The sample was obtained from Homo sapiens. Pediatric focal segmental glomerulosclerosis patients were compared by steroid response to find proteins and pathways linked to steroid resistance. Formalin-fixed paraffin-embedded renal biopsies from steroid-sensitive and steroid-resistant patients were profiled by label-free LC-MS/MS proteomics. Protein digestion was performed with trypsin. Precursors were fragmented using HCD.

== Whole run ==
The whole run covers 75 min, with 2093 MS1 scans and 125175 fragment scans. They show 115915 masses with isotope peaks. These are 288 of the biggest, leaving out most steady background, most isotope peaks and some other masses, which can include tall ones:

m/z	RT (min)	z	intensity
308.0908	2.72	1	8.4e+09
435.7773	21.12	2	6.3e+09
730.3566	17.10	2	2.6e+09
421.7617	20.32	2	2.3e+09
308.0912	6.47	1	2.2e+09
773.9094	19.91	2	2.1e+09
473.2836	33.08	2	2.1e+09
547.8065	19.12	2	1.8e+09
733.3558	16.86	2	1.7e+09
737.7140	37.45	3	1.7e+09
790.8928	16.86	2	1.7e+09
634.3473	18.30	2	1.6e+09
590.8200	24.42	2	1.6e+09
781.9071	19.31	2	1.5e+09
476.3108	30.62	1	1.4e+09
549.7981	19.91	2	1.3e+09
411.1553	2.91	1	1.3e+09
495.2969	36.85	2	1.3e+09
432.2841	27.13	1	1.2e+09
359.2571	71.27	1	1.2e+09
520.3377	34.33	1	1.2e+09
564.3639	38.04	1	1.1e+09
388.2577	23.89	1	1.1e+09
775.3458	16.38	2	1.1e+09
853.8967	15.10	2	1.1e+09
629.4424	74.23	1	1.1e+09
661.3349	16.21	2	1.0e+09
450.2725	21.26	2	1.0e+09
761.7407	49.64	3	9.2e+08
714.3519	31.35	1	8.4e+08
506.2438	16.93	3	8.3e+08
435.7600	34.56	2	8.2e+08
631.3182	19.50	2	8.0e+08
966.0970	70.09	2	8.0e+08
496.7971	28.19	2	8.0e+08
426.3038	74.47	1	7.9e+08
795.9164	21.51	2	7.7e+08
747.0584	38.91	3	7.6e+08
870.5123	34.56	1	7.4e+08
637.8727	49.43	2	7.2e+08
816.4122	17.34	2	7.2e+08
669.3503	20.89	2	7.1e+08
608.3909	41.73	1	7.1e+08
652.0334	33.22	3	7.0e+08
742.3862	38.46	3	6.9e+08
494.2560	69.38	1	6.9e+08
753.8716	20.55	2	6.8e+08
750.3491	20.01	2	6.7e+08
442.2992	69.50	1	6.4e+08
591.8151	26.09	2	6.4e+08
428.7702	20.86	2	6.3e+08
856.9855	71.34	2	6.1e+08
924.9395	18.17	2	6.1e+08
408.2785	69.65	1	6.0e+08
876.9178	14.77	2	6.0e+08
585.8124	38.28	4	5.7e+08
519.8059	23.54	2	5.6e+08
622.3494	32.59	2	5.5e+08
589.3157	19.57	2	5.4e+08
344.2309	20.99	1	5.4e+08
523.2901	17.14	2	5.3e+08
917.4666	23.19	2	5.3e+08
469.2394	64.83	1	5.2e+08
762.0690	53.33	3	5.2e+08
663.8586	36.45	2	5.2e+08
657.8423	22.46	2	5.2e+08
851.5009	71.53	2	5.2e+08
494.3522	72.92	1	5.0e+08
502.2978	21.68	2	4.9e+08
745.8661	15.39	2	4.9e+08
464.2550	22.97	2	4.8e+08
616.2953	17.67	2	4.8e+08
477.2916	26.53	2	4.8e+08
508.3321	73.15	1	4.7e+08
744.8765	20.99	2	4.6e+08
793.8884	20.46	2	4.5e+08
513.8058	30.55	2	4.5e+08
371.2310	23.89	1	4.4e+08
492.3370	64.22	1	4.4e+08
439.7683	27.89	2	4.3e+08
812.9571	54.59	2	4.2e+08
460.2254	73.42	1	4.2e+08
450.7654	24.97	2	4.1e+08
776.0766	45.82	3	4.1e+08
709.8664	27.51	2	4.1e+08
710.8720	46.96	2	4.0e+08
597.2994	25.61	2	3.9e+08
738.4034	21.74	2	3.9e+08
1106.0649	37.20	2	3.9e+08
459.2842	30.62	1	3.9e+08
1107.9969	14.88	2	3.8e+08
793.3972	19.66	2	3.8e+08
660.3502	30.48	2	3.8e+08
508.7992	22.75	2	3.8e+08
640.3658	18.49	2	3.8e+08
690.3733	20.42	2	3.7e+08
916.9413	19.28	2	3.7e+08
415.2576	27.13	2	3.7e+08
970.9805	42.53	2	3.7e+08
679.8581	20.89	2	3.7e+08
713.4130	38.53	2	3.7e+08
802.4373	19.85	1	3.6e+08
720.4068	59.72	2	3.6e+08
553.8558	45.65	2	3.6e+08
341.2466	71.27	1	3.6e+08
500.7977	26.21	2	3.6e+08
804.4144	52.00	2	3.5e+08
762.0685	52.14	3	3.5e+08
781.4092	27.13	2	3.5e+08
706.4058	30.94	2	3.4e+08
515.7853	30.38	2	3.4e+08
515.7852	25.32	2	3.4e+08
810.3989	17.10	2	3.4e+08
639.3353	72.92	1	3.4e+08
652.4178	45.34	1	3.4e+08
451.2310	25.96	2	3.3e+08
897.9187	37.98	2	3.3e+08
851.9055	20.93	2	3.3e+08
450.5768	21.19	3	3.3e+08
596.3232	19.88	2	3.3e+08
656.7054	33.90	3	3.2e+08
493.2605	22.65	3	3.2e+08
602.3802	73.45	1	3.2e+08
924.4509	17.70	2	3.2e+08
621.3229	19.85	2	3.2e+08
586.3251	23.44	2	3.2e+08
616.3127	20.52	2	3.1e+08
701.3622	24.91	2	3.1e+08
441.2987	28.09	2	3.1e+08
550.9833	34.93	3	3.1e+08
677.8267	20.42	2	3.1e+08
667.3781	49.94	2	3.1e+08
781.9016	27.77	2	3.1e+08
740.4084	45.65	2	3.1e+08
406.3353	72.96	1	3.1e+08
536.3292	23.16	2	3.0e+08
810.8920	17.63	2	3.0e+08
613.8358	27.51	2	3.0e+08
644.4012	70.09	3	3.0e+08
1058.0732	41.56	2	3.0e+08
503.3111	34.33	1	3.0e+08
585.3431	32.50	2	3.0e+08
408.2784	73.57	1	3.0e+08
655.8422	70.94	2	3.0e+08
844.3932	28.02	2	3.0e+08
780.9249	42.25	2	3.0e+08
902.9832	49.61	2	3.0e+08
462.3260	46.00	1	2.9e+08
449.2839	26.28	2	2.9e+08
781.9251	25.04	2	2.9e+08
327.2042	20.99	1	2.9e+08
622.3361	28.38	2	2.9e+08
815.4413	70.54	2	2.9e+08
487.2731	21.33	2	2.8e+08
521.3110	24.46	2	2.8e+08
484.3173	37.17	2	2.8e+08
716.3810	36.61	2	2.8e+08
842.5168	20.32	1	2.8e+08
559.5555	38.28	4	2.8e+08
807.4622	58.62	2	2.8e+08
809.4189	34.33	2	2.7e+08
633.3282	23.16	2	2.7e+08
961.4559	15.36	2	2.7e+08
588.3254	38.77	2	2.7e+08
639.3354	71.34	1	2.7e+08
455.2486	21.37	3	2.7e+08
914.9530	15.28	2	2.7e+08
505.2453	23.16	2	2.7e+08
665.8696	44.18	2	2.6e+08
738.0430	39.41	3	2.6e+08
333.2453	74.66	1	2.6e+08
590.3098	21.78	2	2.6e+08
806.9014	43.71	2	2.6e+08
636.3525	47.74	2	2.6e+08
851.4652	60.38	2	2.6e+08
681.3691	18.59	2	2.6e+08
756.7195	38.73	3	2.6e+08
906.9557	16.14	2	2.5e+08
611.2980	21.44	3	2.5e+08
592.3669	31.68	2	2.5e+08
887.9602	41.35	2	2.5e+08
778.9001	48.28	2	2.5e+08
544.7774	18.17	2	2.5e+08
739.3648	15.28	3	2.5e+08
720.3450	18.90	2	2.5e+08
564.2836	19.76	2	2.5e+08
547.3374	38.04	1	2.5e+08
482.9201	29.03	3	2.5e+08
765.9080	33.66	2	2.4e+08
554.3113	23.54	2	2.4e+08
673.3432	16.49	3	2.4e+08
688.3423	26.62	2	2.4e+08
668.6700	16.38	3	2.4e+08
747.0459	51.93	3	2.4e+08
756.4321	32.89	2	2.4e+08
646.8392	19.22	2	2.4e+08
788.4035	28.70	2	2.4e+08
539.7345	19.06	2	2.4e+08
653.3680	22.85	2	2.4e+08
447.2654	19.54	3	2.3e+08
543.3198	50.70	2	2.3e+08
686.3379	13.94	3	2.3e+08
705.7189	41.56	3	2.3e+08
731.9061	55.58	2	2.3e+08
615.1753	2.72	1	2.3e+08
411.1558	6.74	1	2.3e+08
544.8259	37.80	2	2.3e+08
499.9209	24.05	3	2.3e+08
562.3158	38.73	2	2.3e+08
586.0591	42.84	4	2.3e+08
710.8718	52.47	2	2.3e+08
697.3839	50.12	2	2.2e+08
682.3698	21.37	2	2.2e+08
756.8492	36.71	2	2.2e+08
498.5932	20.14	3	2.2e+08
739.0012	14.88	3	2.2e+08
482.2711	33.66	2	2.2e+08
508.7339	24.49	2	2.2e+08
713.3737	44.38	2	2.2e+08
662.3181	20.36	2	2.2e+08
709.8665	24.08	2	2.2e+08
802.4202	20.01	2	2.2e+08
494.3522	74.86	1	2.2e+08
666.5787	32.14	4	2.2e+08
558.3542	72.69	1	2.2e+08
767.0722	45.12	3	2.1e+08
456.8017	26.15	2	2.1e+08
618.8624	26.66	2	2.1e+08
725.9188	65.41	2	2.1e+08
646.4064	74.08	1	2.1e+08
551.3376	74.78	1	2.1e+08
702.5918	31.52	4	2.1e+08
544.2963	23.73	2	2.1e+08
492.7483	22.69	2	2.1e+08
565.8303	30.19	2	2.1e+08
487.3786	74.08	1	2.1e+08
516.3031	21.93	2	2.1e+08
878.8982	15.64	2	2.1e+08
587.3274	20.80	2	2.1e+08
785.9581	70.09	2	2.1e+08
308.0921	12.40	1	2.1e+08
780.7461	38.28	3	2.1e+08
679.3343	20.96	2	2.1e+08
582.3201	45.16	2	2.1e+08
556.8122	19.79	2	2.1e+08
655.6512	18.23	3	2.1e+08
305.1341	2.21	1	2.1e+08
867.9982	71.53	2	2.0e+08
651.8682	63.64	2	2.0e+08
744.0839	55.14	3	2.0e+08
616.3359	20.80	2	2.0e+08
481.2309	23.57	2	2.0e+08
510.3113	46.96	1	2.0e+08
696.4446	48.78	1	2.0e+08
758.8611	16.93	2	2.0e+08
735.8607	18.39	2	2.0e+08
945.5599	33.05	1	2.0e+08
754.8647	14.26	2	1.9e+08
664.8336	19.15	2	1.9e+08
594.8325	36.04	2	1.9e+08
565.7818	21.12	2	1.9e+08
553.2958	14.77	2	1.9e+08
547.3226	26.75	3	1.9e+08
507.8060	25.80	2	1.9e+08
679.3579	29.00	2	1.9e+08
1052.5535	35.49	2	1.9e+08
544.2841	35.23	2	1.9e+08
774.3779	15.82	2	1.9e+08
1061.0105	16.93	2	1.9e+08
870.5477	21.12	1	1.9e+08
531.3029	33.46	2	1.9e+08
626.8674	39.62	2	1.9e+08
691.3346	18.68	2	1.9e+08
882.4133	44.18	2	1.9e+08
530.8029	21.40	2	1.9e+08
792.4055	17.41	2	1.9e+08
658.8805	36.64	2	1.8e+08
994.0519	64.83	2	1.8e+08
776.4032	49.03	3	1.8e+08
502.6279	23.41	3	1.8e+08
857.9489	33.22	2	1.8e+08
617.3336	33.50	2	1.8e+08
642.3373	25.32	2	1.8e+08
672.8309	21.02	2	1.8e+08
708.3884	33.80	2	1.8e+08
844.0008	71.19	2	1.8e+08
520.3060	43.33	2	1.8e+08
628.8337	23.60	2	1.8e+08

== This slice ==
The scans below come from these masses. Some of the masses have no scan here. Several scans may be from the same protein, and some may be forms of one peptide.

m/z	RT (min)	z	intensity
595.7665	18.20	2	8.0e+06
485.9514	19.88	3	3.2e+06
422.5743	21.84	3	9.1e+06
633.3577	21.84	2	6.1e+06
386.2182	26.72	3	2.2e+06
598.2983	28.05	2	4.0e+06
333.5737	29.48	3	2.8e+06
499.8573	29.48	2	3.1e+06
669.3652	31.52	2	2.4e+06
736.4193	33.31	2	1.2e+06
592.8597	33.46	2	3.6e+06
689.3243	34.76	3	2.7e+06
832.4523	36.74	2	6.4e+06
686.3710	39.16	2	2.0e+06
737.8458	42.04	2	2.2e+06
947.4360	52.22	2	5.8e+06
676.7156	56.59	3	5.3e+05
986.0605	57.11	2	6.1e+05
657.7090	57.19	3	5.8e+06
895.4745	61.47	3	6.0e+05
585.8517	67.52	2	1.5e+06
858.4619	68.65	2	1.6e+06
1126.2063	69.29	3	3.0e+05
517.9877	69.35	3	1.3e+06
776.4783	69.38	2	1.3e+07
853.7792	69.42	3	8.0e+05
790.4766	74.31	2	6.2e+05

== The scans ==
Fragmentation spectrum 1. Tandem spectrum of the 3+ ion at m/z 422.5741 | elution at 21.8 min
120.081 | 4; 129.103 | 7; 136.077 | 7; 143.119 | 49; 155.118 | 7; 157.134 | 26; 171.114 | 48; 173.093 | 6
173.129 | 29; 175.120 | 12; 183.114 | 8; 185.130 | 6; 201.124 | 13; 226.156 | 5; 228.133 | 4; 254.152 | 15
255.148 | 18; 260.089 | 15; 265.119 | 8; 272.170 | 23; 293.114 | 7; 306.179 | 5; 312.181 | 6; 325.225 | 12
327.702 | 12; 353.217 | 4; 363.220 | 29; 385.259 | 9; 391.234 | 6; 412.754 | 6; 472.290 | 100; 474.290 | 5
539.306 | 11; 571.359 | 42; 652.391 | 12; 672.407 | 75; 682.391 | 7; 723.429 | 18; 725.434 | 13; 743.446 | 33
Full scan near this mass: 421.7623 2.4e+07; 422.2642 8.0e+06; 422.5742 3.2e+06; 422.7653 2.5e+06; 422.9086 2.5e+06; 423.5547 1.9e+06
Marked peaks: 175.120 = y1; 312.181 = y2; 539.306 = y4; 652.391 = y5; 723.429 = y6; 185.130 = b2; 254.152 = b3-H2O; 157.134 = a2
Peptide call: ALSGDVALNIHR (prob. 0.90)
From: Peroxisomal acyl-coenzyme A oxidase 2 (ACOX2, Q99424)
Likely co-fragmented peptide: VATVSLPR, charge 2, m/z 421.76; its peaks: 171.114 = b2; 385.259 = y3; 472.290 = y4; 571.359 = y5; 672.407 = y6; 743.446 = y7

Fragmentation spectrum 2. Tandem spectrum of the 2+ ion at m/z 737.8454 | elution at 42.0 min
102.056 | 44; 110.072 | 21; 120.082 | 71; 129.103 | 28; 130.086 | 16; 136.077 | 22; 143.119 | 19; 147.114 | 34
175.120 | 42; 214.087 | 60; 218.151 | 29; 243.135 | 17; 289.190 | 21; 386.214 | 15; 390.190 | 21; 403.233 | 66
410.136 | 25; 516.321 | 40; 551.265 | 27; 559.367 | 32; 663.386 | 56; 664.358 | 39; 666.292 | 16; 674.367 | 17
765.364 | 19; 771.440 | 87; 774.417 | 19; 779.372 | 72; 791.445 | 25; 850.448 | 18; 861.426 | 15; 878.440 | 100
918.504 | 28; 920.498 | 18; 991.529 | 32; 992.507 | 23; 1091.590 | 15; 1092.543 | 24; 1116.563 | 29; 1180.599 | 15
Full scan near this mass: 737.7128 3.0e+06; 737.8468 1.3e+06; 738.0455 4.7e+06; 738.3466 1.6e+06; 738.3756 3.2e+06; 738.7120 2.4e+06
Marked peaks: 175.120 = y1; 559.367 = y5; 771.440 = y7; 386.214 = y7++; 918.504 = y8; 410.136 = b3; 1116.563 = y10-CH4SO; 120.082 = imm. F
Peptide call: FM(ox)DM(ox)FPDASLIR (prob. 0.90)
From: ATP-dependent RNA helicase SUPV3L1, mitochondrial (SUPV3L1, Q8IYB8)
Likely co-fragmented peptide: LGEHNIDVLEGNEQFINAAK, charge 3, m/z 737.71; its peaks: 147.114 = y1; 218.151 = y2; 289.190 = y3; 403.233 = y4; 663.386 = y6; 779.372 = b7; 791.445 = y7; 878.440 = b8; 991.529 = b9

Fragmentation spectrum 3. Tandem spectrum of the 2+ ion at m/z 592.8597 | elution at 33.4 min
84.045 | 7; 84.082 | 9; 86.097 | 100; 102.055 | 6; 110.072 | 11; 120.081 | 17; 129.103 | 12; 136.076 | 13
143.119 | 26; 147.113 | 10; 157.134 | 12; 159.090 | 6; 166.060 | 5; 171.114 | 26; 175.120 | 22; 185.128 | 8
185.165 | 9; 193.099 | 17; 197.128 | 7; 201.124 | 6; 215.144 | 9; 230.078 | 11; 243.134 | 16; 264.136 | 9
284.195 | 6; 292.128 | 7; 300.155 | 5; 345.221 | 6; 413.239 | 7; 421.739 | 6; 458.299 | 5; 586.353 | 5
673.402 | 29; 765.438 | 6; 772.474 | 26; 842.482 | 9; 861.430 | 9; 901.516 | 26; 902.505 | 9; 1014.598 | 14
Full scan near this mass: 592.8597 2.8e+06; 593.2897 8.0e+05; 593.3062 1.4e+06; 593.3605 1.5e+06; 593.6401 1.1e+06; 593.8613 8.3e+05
Marked peaks: nothing assigned
Peptide call: not identified

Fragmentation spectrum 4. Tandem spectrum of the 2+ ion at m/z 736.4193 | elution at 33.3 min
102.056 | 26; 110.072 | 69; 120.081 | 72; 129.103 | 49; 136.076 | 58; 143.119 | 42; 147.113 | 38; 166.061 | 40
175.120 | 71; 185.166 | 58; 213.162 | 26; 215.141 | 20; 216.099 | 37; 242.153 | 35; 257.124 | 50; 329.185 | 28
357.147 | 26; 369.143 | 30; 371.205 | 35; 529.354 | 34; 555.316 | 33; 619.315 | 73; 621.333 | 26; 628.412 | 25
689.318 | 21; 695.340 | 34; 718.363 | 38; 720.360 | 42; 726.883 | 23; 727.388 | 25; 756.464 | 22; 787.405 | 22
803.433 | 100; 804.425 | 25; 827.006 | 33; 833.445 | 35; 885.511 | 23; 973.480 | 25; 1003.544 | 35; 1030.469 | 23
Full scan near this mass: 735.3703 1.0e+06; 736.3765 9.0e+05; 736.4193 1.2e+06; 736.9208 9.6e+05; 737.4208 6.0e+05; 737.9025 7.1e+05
Marked peaks: 147.113 = y1; 619.315 = y5; 720.360 = y6; 833.445 = y7; 1003.544 = y9; 213.162 = b2; 129.103 = y1-H2O; 555.316 = y5-CH4SO; 621.333 = y11-H2O++; 185.166 = a2
Peptide call: LVQQGLLTPDM(ox)LK (prob. 0.99)
From: ATP-dependent RNA helicase SUPV3L1, mitochondrial (SUPV3L1, Q8IYB8)

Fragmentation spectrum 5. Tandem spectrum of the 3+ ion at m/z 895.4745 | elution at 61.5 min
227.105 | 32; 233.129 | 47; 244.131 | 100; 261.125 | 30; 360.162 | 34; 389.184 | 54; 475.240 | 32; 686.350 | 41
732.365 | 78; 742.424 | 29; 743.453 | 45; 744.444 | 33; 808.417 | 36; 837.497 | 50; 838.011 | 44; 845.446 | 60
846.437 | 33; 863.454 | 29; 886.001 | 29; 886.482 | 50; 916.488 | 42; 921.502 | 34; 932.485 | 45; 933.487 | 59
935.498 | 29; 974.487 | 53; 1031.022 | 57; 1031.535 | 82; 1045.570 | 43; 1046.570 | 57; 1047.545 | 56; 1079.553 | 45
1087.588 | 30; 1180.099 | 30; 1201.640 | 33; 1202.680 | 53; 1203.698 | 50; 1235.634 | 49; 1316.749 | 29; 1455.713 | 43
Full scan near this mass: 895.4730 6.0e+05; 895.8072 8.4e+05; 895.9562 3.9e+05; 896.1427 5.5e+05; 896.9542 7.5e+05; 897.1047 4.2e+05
Marked peaks: 732.365 = y7; 845.446 = y8; 916.488 = y9; 1079.553 = y10; 1235.634 = y11; 1455.713 = y13; 974.487 = y18++; 1031.022 = y19++; 1087.588 = y20++; 1180.099 = y22++
Peptide call: VPEANILGQIGHGYK(fo)YAIGSLNEGR (prob. 0.40)
From: Short/branched chain specific acyl-CoA dehydrogenase, mitochondrial (ACADSB, P45954), if the peptide is right

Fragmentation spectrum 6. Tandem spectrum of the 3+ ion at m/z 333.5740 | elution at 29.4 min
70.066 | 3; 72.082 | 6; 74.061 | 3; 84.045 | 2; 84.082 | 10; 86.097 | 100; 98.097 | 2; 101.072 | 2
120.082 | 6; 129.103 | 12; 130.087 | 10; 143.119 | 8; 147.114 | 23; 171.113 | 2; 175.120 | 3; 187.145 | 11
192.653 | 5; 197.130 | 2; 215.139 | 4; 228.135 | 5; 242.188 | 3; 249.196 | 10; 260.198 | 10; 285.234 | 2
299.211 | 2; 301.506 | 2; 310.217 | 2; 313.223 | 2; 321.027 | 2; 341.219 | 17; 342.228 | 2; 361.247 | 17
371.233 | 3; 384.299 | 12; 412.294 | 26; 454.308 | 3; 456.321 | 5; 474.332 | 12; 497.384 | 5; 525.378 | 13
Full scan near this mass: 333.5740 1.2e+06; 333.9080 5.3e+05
Marked peaks: 147.114 = y1; 74.061 = y1++; 361.247 = y3; 474.332 = y4; 299.211 = b3; 412.294 = b4; 525.378 = b5; 129.103 = y1-H2O; 130.087 = y1-NH3; 456.321 = y4-H2O; 384.299 = a4; 497.384 = a5; 143.119 = internal VA-CO; 171.113 = internal VA; 187.145 = internal LT-CO; 197.130 = internal LT-H2O; 215.139 = internal LT; 72.082 = imm. V; 84.082 = imm. K-NH3; 86.097 = imm. L/I
Peptide call: KVAILILTK (prob. 0.85) / KVAILITLK (prob. 0.10)
These differ by one swap of neighbours.
From: Maestro heat-like repeat family member 5 (MROH5, Q6ZUA9)

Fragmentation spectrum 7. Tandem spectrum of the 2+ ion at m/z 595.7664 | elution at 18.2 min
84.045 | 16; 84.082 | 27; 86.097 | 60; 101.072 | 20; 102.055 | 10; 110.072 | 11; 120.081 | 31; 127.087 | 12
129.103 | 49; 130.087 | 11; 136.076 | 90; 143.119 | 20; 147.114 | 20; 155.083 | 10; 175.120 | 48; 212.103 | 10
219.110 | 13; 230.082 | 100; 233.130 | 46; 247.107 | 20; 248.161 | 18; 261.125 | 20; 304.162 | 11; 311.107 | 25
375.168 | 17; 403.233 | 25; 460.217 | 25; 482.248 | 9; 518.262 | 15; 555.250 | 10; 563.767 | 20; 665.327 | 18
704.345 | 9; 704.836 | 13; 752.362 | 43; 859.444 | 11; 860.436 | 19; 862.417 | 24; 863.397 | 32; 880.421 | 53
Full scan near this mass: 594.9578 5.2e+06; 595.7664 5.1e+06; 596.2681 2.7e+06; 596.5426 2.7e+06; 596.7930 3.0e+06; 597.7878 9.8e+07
Marked peaks: 175.120 = y1; 304.162 = y2; 403.233 = y3; 518.262 = y4; 665.327 = y5; 752.362 = y6; 880.421 = y7; 311.107 = b2; 862.417 = y7-H2O; 863.397 = y7-NH3; 247.107 = b2-CH4SO; 375.168 = b3-CH4SO; 563.767 = precursor-CH4SO++; 84.045 = imm. E-H2O; 101.072 = imm. Q; 102.055 = imm. E; 120.081 = imm. F; 136.076 = imm. Y
Peptide call: YM(ox)QSFDVER (prob. 0.99)
From: Peroxisomal acyl-coenzyme A oxidase 2 (ACOX2, Q99424)

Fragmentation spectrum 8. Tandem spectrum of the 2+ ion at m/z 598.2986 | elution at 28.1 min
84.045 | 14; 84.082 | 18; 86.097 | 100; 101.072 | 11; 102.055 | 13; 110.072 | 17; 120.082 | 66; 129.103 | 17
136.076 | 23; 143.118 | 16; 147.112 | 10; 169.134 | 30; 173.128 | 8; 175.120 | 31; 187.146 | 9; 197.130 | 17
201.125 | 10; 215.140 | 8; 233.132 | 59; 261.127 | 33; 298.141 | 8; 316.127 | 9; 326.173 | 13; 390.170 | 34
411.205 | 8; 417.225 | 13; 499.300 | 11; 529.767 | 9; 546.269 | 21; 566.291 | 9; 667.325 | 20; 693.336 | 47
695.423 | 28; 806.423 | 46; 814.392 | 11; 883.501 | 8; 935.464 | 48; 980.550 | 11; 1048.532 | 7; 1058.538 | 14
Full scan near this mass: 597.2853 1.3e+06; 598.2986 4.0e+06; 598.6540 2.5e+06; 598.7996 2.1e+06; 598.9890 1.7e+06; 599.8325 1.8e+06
Marked peaks: 175.120 = y1; 417.225 = y3; 546.269 = y4; 693.336 = y5; 806.423 = y6; 935.464 = y7; 1048.532 = y8; 261.127 = b2; 390.170 = b3; 197.130 = b2-CH4SO; 326.173 = b3-CH4SO; 233.132 = a2; 84.045 = imm. E-H2O; 86.097 = imm. L/I; 101.072 = imm. Q; 102.055 = imm. E; 120.082 = imm. F
Peptide call: M(ox)LELFEQNR (prob. 0.99)
From: Thymidine kinase 2, mitochondrial (TK2, O00142)

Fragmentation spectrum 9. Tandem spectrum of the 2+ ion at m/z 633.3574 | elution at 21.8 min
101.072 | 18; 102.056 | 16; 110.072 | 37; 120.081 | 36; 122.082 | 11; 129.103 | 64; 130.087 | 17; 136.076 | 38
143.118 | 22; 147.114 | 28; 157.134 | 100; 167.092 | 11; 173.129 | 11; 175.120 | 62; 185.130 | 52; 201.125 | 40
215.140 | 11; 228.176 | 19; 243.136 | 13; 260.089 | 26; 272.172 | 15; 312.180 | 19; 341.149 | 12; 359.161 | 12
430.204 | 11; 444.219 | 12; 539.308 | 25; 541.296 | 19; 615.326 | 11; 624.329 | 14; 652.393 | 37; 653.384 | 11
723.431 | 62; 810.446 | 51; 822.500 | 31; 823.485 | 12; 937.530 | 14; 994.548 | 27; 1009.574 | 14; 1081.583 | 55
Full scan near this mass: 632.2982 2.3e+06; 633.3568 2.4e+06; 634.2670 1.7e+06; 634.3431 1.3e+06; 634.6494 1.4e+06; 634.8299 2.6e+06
Same neutral mass as scan 1, at another charge and at about the same time. The peaks in common include that scan's b2, y1, y2, y4, y5 and y6.
Marked peaks: 175.120 = y1; 312.180 = y2; 539.308 = y4; 652.393 = y5; 723.431 = y6; 822.500 = y7; 937.530 = y8; 994.548 = y9; 1081.583 = y10; 541.296 = y10++; 185.130 = b2; 157.134 = a2; 173.129 = internal LS-CO; 201.125 = internal LS; 260.089 = internal SGD; 359.161 = internal SGDV; 110.072 = imm. H
Peptide call: ALSGDVALNIHR (prob. 0.99)
From: Peroxisomal acyl-coenzyme A oxidase 2 (ACOX2, Q99424)

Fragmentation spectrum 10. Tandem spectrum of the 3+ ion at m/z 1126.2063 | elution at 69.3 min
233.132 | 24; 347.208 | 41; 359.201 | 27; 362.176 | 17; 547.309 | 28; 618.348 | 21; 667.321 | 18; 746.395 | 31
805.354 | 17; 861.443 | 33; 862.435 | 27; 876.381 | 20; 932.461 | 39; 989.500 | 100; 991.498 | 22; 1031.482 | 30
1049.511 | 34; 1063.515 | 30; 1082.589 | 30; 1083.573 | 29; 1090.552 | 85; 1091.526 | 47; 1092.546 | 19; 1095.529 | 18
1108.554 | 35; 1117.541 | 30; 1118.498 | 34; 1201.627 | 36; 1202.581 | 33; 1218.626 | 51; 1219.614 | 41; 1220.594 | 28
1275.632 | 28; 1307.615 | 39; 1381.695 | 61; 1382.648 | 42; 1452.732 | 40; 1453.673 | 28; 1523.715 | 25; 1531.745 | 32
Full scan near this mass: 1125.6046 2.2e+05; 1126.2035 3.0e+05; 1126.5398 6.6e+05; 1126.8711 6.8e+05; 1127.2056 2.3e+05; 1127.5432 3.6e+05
Marked peaks: 347.208 = y3; 547.309 = y5; 618.348 = y6; 861.443 = y8; 989.500 = y10; 1090.552 = y11; 1218.626 = y12; 1381.695 = y13; 1452.732 = y14; 1523.715 = y15; 862.435 = y17++; 1049.511 = b9; 1219.614 = b11; 1031.482 = b9-H2O
Peptide call: LETTWM(ox)TAVGLSEM(ox)AAEAAYQTGADQASITAR (prob. 0.90)
From: Diablo IAP-binding mitochondrial protein (DIABLO, Q9NR28)

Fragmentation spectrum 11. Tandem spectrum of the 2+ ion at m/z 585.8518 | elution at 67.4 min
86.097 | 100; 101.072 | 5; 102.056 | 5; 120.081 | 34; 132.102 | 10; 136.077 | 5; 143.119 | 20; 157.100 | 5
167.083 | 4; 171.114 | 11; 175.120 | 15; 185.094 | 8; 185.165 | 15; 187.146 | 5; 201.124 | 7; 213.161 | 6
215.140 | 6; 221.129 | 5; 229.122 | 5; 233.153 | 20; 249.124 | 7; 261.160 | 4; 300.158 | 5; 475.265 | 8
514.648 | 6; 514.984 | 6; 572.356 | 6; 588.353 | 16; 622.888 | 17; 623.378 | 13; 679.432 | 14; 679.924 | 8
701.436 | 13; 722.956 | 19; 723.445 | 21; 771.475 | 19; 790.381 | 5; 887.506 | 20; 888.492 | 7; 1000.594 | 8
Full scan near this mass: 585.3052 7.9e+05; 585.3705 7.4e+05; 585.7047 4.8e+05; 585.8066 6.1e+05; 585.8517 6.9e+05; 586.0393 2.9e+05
Marked peaks: 175.120 = y1; 475.265 = y4; 588.353 = y5; 701.436 = y6; 887.506 = y8; 1000.594 = y9; 171.114 = b2; 143.119 = a2; 201.124 = internal LD-CO; 229.122 = internal LD; 300.158 = internal LDA; 86.097 = imm. L/I; 101.072 = imm. Q
Peptide call: GILDALLQTAR (prob. 0.99)
From: Solute carrier family 25 member 35 (SLC25A35, Q3KQZ1)

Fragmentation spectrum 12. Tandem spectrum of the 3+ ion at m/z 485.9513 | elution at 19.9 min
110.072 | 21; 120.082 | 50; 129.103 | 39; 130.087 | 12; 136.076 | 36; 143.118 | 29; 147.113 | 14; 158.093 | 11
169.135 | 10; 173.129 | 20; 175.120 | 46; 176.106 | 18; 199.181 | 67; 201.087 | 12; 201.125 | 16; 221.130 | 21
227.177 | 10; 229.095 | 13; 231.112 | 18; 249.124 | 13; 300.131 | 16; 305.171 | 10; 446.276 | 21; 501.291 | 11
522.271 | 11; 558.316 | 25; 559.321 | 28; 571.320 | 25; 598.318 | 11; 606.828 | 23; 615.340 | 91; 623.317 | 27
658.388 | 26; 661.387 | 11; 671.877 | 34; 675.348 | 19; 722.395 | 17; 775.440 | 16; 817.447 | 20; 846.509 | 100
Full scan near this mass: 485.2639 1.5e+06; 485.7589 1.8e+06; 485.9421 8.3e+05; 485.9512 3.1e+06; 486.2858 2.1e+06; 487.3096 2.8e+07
Marked peaks: 147.113 = y1; 817.447 = y7; 558.316 = y10++; 671.877 = y12++; 129.103 = y1-H2O; 130.087 = y1-NH3
Peptide call: LVQQGLLTPDMLK (prob. 0.90)
From: ATP-dependent RNA helicase SUPV3L1, mitochondrial (SUPV3L1, Q8IYB8)

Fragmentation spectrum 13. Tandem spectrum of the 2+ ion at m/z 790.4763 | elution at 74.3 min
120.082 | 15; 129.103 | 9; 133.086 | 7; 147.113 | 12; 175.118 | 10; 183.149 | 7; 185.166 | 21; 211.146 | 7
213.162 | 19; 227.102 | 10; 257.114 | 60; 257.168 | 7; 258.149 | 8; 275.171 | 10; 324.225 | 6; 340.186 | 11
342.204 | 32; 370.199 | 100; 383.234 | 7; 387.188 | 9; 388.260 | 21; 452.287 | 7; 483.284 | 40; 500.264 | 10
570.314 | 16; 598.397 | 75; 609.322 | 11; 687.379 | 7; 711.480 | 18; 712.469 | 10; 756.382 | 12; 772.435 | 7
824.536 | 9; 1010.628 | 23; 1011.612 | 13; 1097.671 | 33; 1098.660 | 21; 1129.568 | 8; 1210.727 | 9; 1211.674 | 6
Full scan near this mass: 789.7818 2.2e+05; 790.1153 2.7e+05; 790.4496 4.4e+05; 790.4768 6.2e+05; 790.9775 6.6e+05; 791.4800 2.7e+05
Marked peaks: 147.113 = y1; 275.171 = y2; 388.260 = y3; 598.397 = y5; 711.480 = y6; 1010.628 = y9; 1097.671 = y10; 1210.727 = y11; 257.114 = b2; 370.199 = b3; 483.284 = b4; 570.314 = b5; 756.382 = b7; 129.103 = y1-H2O; 258.149 = y2-NH3; 609.322 = b6-H2O; 342.204 = a3; 183.149 = internal LP-CO; 211.146 = internal LP; 387.188 = internal LSGE; 452.287 = internal PILQ
Peptide call: (fo)-VELLSGEILPILQK (prob. 0.90)
From: Peroxisomal acyl-coenzyme A oxidase 2 (ACOX2, Q99424)

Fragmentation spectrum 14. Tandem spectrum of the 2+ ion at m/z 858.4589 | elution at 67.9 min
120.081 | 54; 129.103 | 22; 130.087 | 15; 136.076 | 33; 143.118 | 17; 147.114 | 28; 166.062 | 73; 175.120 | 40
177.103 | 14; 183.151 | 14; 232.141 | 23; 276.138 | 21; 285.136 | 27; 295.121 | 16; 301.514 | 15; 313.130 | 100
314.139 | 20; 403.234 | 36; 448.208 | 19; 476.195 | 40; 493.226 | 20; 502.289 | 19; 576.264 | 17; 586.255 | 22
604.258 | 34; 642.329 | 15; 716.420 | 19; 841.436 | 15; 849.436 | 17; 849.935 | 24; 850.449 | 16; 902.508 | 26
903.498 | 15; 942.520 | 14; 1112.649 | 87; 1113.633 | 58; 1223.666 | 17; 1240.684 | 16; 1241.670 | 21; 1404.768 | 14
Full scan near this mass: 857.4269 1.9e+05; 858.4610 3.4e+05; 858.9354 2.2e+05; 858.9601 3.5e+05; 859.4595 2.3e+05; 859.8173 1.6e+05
Marked peaks: 147.114 = y1; 403.234 = y5; 502.289 = y6; 716.420 = y8; 902.508 = y9; 1112.649 = y11; 1240.684 = y12; 166.062 = b1; 313.130 = b2; 476.195 = b3; 604.258 = b4; 129.103 = y1-H2O; 130.087 = y1-NH3; 1223.666 = y12-NH3; 295.121 = b2-H2O; 285.136 = a2; 849.436 = precursor-H2O++; 849.935 = precursor-NH3++; 120.081 = imm. F; 136.076 = imm. Y
Peptide call: (fo)-HFYQPIWTLVGAGAK (prob. 0.90)
From: Sulfide:quinone oxidoreductase, mitochondrial (SQOR, Q9Y6N5)

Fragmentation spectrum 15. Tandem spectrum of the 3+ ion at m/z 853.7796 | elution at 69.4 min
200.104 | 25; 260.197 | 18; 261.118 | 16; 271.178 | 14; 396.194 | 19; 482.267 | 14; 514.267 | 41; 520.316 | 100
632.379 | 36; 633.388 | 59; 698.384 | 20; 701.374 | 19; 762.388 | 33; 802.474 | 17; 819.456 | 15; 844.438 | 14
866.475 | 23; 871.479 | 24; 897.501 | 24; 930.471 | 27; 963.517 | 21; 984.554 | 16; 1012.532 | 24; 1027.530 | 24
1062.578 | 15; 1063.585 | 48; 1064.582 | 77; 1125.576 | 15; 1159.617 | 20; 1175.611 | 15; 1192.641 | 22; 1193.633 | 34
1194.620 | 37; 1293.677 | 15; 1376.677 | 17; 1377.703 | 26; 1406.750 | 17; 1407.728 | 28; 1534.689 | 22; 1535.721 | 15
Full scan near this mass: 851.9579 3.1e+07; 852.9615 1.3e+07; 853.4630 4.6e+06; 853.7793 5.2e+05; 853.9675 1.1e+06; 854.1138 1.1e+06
Marked peaks: 260.197 = y2; 520.316 = y4; 633.388 = y5; 897.501 = y7; 1012.532 = y8; 1159.617 = y9; 1376.677 = y11; 701.374 = b7; 871.479 = b9; 984.554 = b10
Peptide call: IGIAAQM(ox)LGLAQGC(cam)FDYTIPYIK (prob. 0.90)
From: Short/branched chain specific acyl-CoA dehydrogenase, mitochondrial (ACADSB, P45954)

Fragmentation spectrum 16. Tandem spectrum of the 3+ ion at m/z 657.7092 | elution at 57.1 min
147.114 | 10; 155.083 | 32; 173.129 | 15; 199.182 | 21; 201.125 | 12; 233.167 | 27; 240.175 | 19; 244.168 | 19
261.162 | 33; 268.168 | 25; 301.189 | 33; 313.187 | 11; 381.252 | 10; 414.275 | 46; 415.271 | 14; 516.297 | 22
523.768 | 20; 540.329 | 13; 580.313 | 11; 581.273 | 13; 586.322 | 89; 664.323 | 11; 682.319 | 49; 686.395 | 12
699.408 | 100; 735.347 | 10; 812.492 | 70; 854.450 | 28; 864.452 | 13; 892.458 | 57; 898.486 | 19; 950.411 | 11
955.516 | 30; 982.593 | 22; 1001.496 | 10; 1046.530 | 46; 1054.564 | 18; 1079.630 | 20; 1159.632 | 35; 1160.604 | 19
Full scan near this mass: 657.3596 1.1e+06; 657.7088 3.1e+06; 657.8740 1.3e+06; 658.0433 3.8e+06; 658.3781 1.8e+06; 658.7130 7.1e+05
Marked peaks: 147.114 = y1; 244.168 = y2; 301.189 = y3; 414.275 = y4; 586.322 = y6; 699.408 = y7; 812.492 = y8; 982.593 = y10; 540.329 = y11++; 201.125 = b2; 581.273 = b5; 682.319 = b6; 892.458 = b8; 1046.530 = b10; 523.768 = b10++; 580.313 = b11++; 173.129 = a2; 155.083 = internal PG; 268.168 = internal LPG; 381.252 = internal LPGI
Peptide call: SLQDHTPLPGIIIGDIGPK (prob. 0.99)
From: Peroxisomal acyl-coenzyme A oxidase 2 (ACOX2, Q99424)

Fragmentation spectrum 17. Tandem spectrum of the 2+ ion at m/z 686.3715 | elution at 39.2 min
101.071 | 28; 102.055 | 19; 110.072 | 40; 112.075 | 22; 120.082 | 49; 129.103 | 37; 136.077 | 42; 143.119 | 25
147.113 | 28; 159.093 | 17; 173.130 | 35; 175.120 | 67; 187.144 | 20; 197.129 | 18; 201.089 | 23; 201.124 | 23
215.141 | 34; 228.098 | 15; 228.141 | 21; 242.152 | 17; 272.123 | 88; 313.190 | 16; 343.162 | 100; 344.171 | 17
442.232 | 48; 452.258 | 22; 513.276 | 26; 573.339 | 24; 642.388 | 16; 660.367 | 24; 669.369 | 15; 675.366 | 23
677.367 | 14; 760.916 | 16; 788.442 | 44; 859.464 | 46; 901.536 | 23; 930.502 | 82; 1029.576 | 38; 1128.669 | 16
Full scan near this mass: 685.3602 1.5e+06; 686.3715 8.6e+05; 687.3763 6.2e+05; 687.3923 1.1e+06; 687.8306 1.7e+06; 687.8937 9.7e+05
Marked peaks: 175.120 = y1; 573.339 = y5; 660.367 = y6; 788.442 = y7; 859.464 = y8; 930.502 = y9; 1029.576 = y10; 201.089 = b2; 272.123 = b3; 343.162 = b4; 442.232 = b5; 513.276 = b6; 102.055 = a1; 677.367 = precursor-H2O++; 242.152 = internal AAV; 313.190 = internal AAAV; 101.071 = imm. Q
Peptide call: (fo)-TAAAVAAQSGILDR (prob. 0.90)
From: Sulfide:quinone oxidoreductase, mitochondrial (SQOR, Q9Y6N5)

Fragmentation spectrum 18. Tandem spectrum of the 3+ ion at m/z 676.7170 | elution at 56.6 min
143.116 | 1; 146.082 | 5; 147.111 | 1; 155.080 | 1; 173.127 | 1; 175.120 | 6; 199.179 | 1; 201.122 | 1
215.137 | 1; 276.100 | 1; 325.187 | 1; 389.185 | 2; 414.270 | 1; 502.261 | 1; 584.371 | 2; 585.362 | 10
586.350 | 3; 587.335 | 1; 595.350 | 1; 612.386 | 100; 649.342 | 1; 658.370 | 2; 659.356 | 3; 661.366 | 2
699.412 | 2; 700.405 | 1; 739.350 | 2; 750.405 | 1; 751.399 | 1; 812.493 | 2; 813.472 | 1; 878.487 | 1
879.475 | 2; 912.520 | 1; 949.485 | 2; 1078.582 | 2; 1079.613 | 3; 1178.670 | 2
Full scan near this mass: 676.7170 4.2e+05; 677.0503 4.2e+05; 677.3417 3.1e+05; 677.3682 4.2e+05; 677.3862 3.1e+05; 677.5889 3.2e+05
Marked peaks: 147.111 = y1; 414.270 = y4; 699.412 = y7; 812.493 = y8; 201.122 = b2; 739.350 = b6; 949.485 = b8; 750.405 = b14++; 173.127 = a2
Peptide call: SLQDH(cam)TPLPGIIIGDIGPK (prob. 0.30) / (cam)-SLQDHTPLPGIIIGDIGPK (prob. 0.05)
The site of the modification is ambiguous.
From: Peroxisomal acyl-coenzyme A oxidase 2 (ACOX2, Q99424), if the peptide is right

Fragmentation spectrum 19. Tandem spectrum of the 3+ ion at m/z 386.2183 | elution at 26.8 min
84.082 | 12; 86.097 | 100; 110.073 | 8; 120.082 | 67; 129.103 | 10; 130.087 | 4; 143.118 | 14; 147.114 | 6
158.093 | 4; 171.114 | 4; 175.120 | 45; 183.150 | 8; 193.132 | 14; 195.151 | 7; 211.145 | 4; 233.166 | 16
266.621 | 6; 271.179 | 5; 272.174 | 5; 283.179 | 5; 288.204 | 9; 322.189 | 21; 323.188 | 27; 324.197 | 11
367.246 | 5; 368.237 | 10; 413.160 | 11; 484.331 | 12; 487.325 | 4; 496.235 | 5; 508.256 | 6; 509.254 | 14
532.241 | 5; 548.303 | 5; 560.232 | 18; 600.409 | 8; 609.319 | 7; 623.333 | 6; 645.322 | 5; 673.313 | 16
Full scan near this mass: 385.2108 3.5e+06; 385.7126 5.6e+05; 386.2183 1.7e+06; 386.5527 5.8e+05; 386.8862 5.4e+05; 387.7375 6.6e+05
Marked peaks: 175.120 = y1; 288.204 = y2; 193.132 = y3++; 484.331 = y4; 413.160 = b4; 560.232 = b5; 673.313 = b6; 158.093 = y1-NH3; 271.179 = y2-NH3; 367.246 = y3-H2O; 496.235 = b5-CH4SO; 609.319 = b6-CH4SO; 645.322 = a6; 183.150 = internal PI-CO; 211.145 = internal PI; 86.097 = imm. L/I; 110.073 = imm. H; 120.082 = imm. F
Peptide call: GM(ox)HAFIVPIR (prob. 0.99)
From: Peroxisomal acyl-coenzyme A oxidase 2 (ACOX2, Q99424)

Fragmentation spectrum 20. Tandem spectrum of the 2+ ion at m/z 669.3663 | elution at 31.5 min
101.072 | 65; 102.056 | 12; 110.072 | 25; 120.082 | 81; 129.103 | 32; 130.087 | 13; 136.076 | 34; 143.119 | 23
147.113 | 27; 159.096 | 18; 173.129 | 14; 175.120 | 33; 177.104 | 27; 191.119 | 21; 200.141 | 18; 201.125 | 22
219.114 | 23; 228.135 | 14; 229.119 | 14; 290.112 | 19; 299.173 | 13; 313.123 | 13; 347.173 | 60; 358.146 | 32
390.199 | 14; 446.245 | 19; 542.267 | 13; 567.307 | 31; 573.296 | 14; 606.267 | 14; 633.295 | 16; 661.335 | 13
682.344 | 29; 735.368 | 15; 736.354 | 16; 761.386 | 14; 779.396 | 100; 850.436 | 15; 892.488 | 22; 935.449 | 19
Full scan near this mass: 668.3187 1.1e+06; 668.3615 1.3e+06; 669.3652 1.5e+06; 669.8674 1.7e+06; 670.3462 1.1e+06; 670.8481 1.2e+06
Marked peaks: 147.113 = y1; 567.307 = y5; 682.344 = y6; 779.396 = y7; 390.199 = y7++; 892.488 = y8; 219.114 = b2; 347.173 = b3; 446.245 = b4; 129.103 = y1-H2O; 130.087 = y1-NH3; 761.386 = y7-H2O; 191.119 = a2; 200.141 = internal QV-CO; 228.135 = internal QV; 299.173 = internal AQV; 633.295 = internal PDGTYV; 101.072 = imm. Q; 120.082 = imm. F; 136.076 = imm. Y
Peptide call: FAQVLPDGTYVK (prob. 0.99)
From: Peroxisomal acyl-coenzyme A oxidase 2 (ACOX2, Q99424)

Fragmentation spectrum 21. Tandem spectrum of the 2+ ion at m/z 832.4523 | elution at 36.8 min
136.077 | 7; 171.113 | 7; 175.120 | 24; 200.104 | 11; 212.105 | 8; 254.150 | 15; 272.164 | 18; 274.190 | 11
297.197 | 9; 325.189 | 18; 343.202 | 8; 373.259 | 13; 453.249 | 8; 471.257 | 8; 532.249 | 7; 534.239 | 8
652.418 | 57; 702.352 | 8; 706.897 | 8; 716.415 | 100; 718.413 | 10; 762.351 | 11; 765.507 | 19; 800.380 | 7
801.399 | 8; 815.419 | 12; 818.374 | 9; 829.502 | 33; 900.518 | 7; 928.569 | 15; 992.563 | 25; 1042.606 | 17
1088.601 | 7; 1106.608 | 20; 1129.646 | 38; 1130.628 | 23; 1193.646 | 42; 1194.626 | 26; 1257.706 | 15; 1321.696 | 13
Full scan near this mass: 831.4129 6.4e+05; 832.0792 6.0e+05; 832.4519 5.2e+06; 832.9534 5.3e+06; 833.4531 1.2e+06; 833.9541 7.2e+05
Marked peaks: 175.120 = y1; 274.190 = y2; 373.259 = y3; 716.415 = y6; 829.502 = y7; 992.563 = y8; 1106.608 = y9; 1193.646 = y10; 1321.696 = y11; 171.113 = b2; 272.164 = b3; 343.202 = b4; 471.257 = b5; 652.418 = y6-CH4SO; 765.507 = y7-CH4SO; 928.569 = y8-CH4SO; 1042.606 = y9-CH4SO; 1129.646 = y10-CH4SO; 1257.706 = y11-CH4SO; 254.150 = b3-H2O; 325.189 = b4-H2O; 453.249 = b5-H2O; 818.374 = b8-NH3; 200.104 = internal AQ; 136.077 = imm. Y
Peptide call: LGTAQSNYLPM(ox)VVVR (prob. 0.99)
From: Peroxisomal acyl-coenzyme A oxidase 2 (ACOX2, Q99424)

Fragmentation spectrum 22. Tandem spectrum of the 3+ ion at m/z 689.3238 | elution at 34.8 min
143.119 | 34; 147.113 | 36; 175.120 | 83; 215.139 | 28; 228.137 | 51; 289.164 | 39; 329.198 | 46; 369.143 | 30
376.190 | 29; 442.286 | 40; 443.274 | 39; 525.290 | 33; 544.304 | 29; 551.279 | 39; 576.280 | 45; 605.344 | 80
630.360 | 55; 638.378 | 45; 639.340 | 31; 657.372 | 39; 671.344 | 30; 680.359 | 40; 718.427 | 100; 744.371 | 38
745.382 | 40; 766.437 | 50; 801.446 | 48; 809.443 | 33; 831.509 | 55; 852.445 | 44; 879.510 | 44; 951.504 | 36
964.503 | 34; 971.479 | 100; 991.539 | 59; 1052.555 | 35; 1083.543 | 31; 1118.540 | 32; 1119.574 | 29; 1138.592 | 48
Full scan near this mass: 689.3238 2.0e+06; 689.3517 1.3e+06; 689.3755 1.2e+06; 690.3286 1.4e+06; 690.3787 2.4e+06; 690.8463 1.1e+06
Marked peaks: 175.120 = y1; 525.290 = y4; 638.378 = y5; 766.437 = y6
Peptide call: M(ox)DFDQTDNGFLQLNHVR (prob. 0.90)
From: Peroxisomal acyl-coenzyme A oxidase 2 (ACOX2, Q99424)
Likely co-fragmented peptide: EEQC(cam)ILYLGPR, charge 2, m/z 689.35; its peaks: 329.198 = y3; 605.344 = y5; 718.427 = y6; 831.509 = y7; 991.539 = y8

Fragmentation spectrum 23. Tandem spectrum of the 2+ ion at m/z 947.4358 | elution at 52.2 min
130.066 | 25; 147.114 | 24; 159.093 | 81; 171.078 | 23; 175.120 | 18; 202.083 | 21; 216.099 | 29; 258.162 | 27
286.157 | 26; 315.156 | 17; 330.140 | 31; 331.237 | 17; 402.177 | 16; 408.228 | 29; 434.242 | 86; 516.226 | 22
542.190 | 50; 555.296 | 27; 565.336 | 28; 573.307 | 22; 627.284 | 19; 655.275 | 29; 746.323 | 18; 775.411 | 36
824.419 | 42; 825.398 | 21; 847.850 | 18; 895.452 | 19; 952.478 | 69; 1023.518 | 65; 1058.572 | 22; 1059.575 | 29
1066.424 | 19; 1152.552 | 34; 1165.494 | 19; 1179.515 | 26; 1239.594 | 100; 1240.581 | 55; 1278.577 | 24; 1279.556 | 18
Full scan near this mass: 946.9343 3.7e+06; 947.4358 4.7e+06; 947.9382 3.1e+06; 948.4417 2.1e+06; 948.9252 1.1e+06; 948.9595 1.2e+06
Marked peaks: 147.114 = y1; 331.237 = y3; 565.336 = y5; 824.419 = y8; 895.452 = y9; 952.478 = y10; 1023.518 = y11; 1152.552 = y12; 1239.594 = y13; 542.190 = b5; 655.275 = b6; 627.284 = a6; 216.099 = internal AGS
Peptide call: VGSFC(triox)LSEAGAGSDSFALK (prob. 0.85)
From: Short/branched chain specific acyl-CoA dehydrogenase, mitochondrial (ACADSB, P45954)

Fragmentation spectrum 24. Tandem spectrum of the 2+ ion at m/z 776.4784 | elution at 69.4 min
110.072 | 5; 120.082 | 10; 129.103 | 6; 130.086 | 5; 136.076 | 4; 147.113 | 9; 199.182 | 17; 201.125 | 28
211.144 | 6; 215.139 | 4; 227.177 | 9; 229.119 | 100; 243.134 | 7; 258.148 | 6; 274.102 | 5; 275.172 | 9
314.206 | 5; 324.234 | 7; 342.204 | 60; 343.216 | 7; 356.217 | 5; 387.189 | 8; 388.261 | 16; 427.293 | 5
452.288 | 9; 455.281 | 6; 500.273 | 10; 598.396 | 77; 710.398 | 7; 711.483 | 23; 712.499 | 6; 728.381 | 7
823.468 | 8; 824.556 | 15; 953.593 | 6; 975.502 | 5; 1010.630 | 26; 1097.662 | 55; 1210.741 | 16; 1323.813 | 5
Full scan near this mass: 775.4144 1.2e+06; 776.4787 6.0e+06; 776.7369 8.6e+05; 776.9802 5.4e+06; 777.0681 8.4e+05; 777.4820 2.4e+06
Against scan 13, this peptide measures about 28.00 Da lighter. The peaks in common include scan 13's y1, y2, y3, y5, y6, y9, y10 and y11. Shifted by that mass: that scan's b2 to 229.119, b3 to 342.204, b4 to 455.281, b7 to 728.381.
Marked peaks: 147.113 = y1; 275.172 = y2; 388.261 = y3; 598.396 = y5; 711.483 = y6; 824.556 = y7; 953.593 = y8; 1010.630 = y9; 1097.662 = y10; 1210.741 = y11; 1323.813 = y12; 229.119 = b2; 342.204 = b3; 455.281 = b4; 728.381 = b7; 129.103 = y1-H2O; 130.086 = y1-NH3; 258.148 = y2-NH3; 823.468 = b8-H2O; 201.125 = a2; 314.206 = a3; 427.293 = a4; 199.182 = internal LL-CO; 211.144 = internal LP; 215.139 = internal EL-CO; 227.177 = internal LL; 243.134 = internal EL; 274.102 = internal SGE; 356.217 = internal ELL; 387.189 = internal LSGE; 452.288 = internal PILQ
Peptide call: VELLSGEILPILQK (prob. 0.99)
From: Peroxisomal acyl-coenzyme A oxidase 2 (ACOX2, Q99424)

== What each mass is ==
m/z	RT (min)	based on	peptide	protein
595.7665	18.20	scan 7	YM(ox)QSFDVER	ACOX2
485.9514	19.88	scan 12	LVQQGLLTPDMLK	SUPV3L1
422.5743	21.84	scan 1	ALSGDVALNIHR	ACOX2
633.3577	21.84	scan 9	ALSGDVALNIHR	ACOX2
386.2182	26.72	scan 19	GM(ox)HAFIVPIR	ACOX2
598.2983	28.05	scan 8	M(ox)LELFEQNR	TK2
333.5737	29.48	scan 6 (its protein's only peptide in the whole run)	KVAILILTK	MROH5 (rests on one peptide)
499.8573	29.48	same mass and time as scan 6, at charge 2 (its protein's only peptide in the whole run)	KVAILILTK	MROH5 (rests on one peptide)
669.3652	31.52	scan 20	FAQVLPDGTYVK	ACOX2
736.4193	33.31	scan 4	LVQQGLLTPDM(ox)LK	SUPV3L1
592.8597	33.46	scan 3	unknown	-
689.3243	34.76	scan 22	M(ox)DFDQTDNGFLQLNHVR	ACOX2
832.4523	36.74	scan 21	LGTAQSNYLPM(ox)VVVR	ACOX2
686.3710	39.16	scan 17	(fo)-TAAAVAAQSGILDR	SQOR
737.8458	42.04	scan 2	FM(ox)DM(ox)FPDASLIR	SUPV3L1
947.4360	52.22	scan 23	VGSFC(triox)LSEAGAGSDSFALK	ACADSB
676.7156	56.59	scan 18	SLQDH(cam)TPLPGIIIGDIGPK (only a guess)	ACOX2, if the peptide is right
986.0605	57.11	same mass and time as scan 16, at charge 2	SLQDHTPLPGIIIGDIGPK	ACOX2
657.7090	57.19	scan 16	SLQDHTPLPGIIIGDIGPK	ACOX2
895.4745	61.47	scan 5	VPEANILGQIGHGYK(fo)YAIGSLNEGR (only a guess)	ACADSB, if the peptide is right
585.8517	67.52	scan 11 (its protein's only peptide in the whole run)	GILDALLQTAR	SLC25A35 (rests on one peptide)
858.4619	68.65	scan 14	(fo)-HFYQPIWTLVGAGAK	SQOR
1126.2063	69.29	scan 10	LETTWM(ox)TAVGLSEM(ox)AAEAAYQTGADQASITAR	DIABLO
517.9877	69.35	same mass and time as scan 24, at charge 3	VELLSGEILPILQK	ACOX2
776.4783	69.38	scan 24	VELLSGEILPILQK	ACOX2
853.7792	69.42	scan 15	IGIAAQM(ox)LGLAQGC(cam)FDYTIPYIK	ACADSB
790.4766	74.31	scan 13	(fo)-VELLSGEILPILQK	ACOX2

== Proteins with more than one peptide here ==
- Scans 1, 7, 9, 13, 16, 19, 20, 21, 22 and 24: 8 peptides of Peroxisomal acyl-coenzyme A oxidase 2 (ACOX2, Q99424). These scans cover residues 27-35, 109-120, 216-261 and 271-311 of its 681 residues. Scan 18 may belong here too.
- Scans 2, 4 and 12: 2 peptides of ATP-dependent RNA helicase SUPV3L1, mitochondrial (SUPV3L1, Q8IYB8). These scans cover residues 645-656 and 737-749 of its 786 residues.
- Scans 14 and 17: 2 peptides of Sulfide:quinone oxidoreductase, mitochondrial (SQOR, Q9Y6N5). These scans cover residues 80-94 and 345-358 of its 450 residues.
- Scans 15 and 23: 2 peptides of Short/branched chain specific acyl-CoA dehydrogenase, mitochondrial (ACADSB, P45954). These scans cover residues 171-189 and 295-317 of its 432 residues. Scan 5 may belong here too.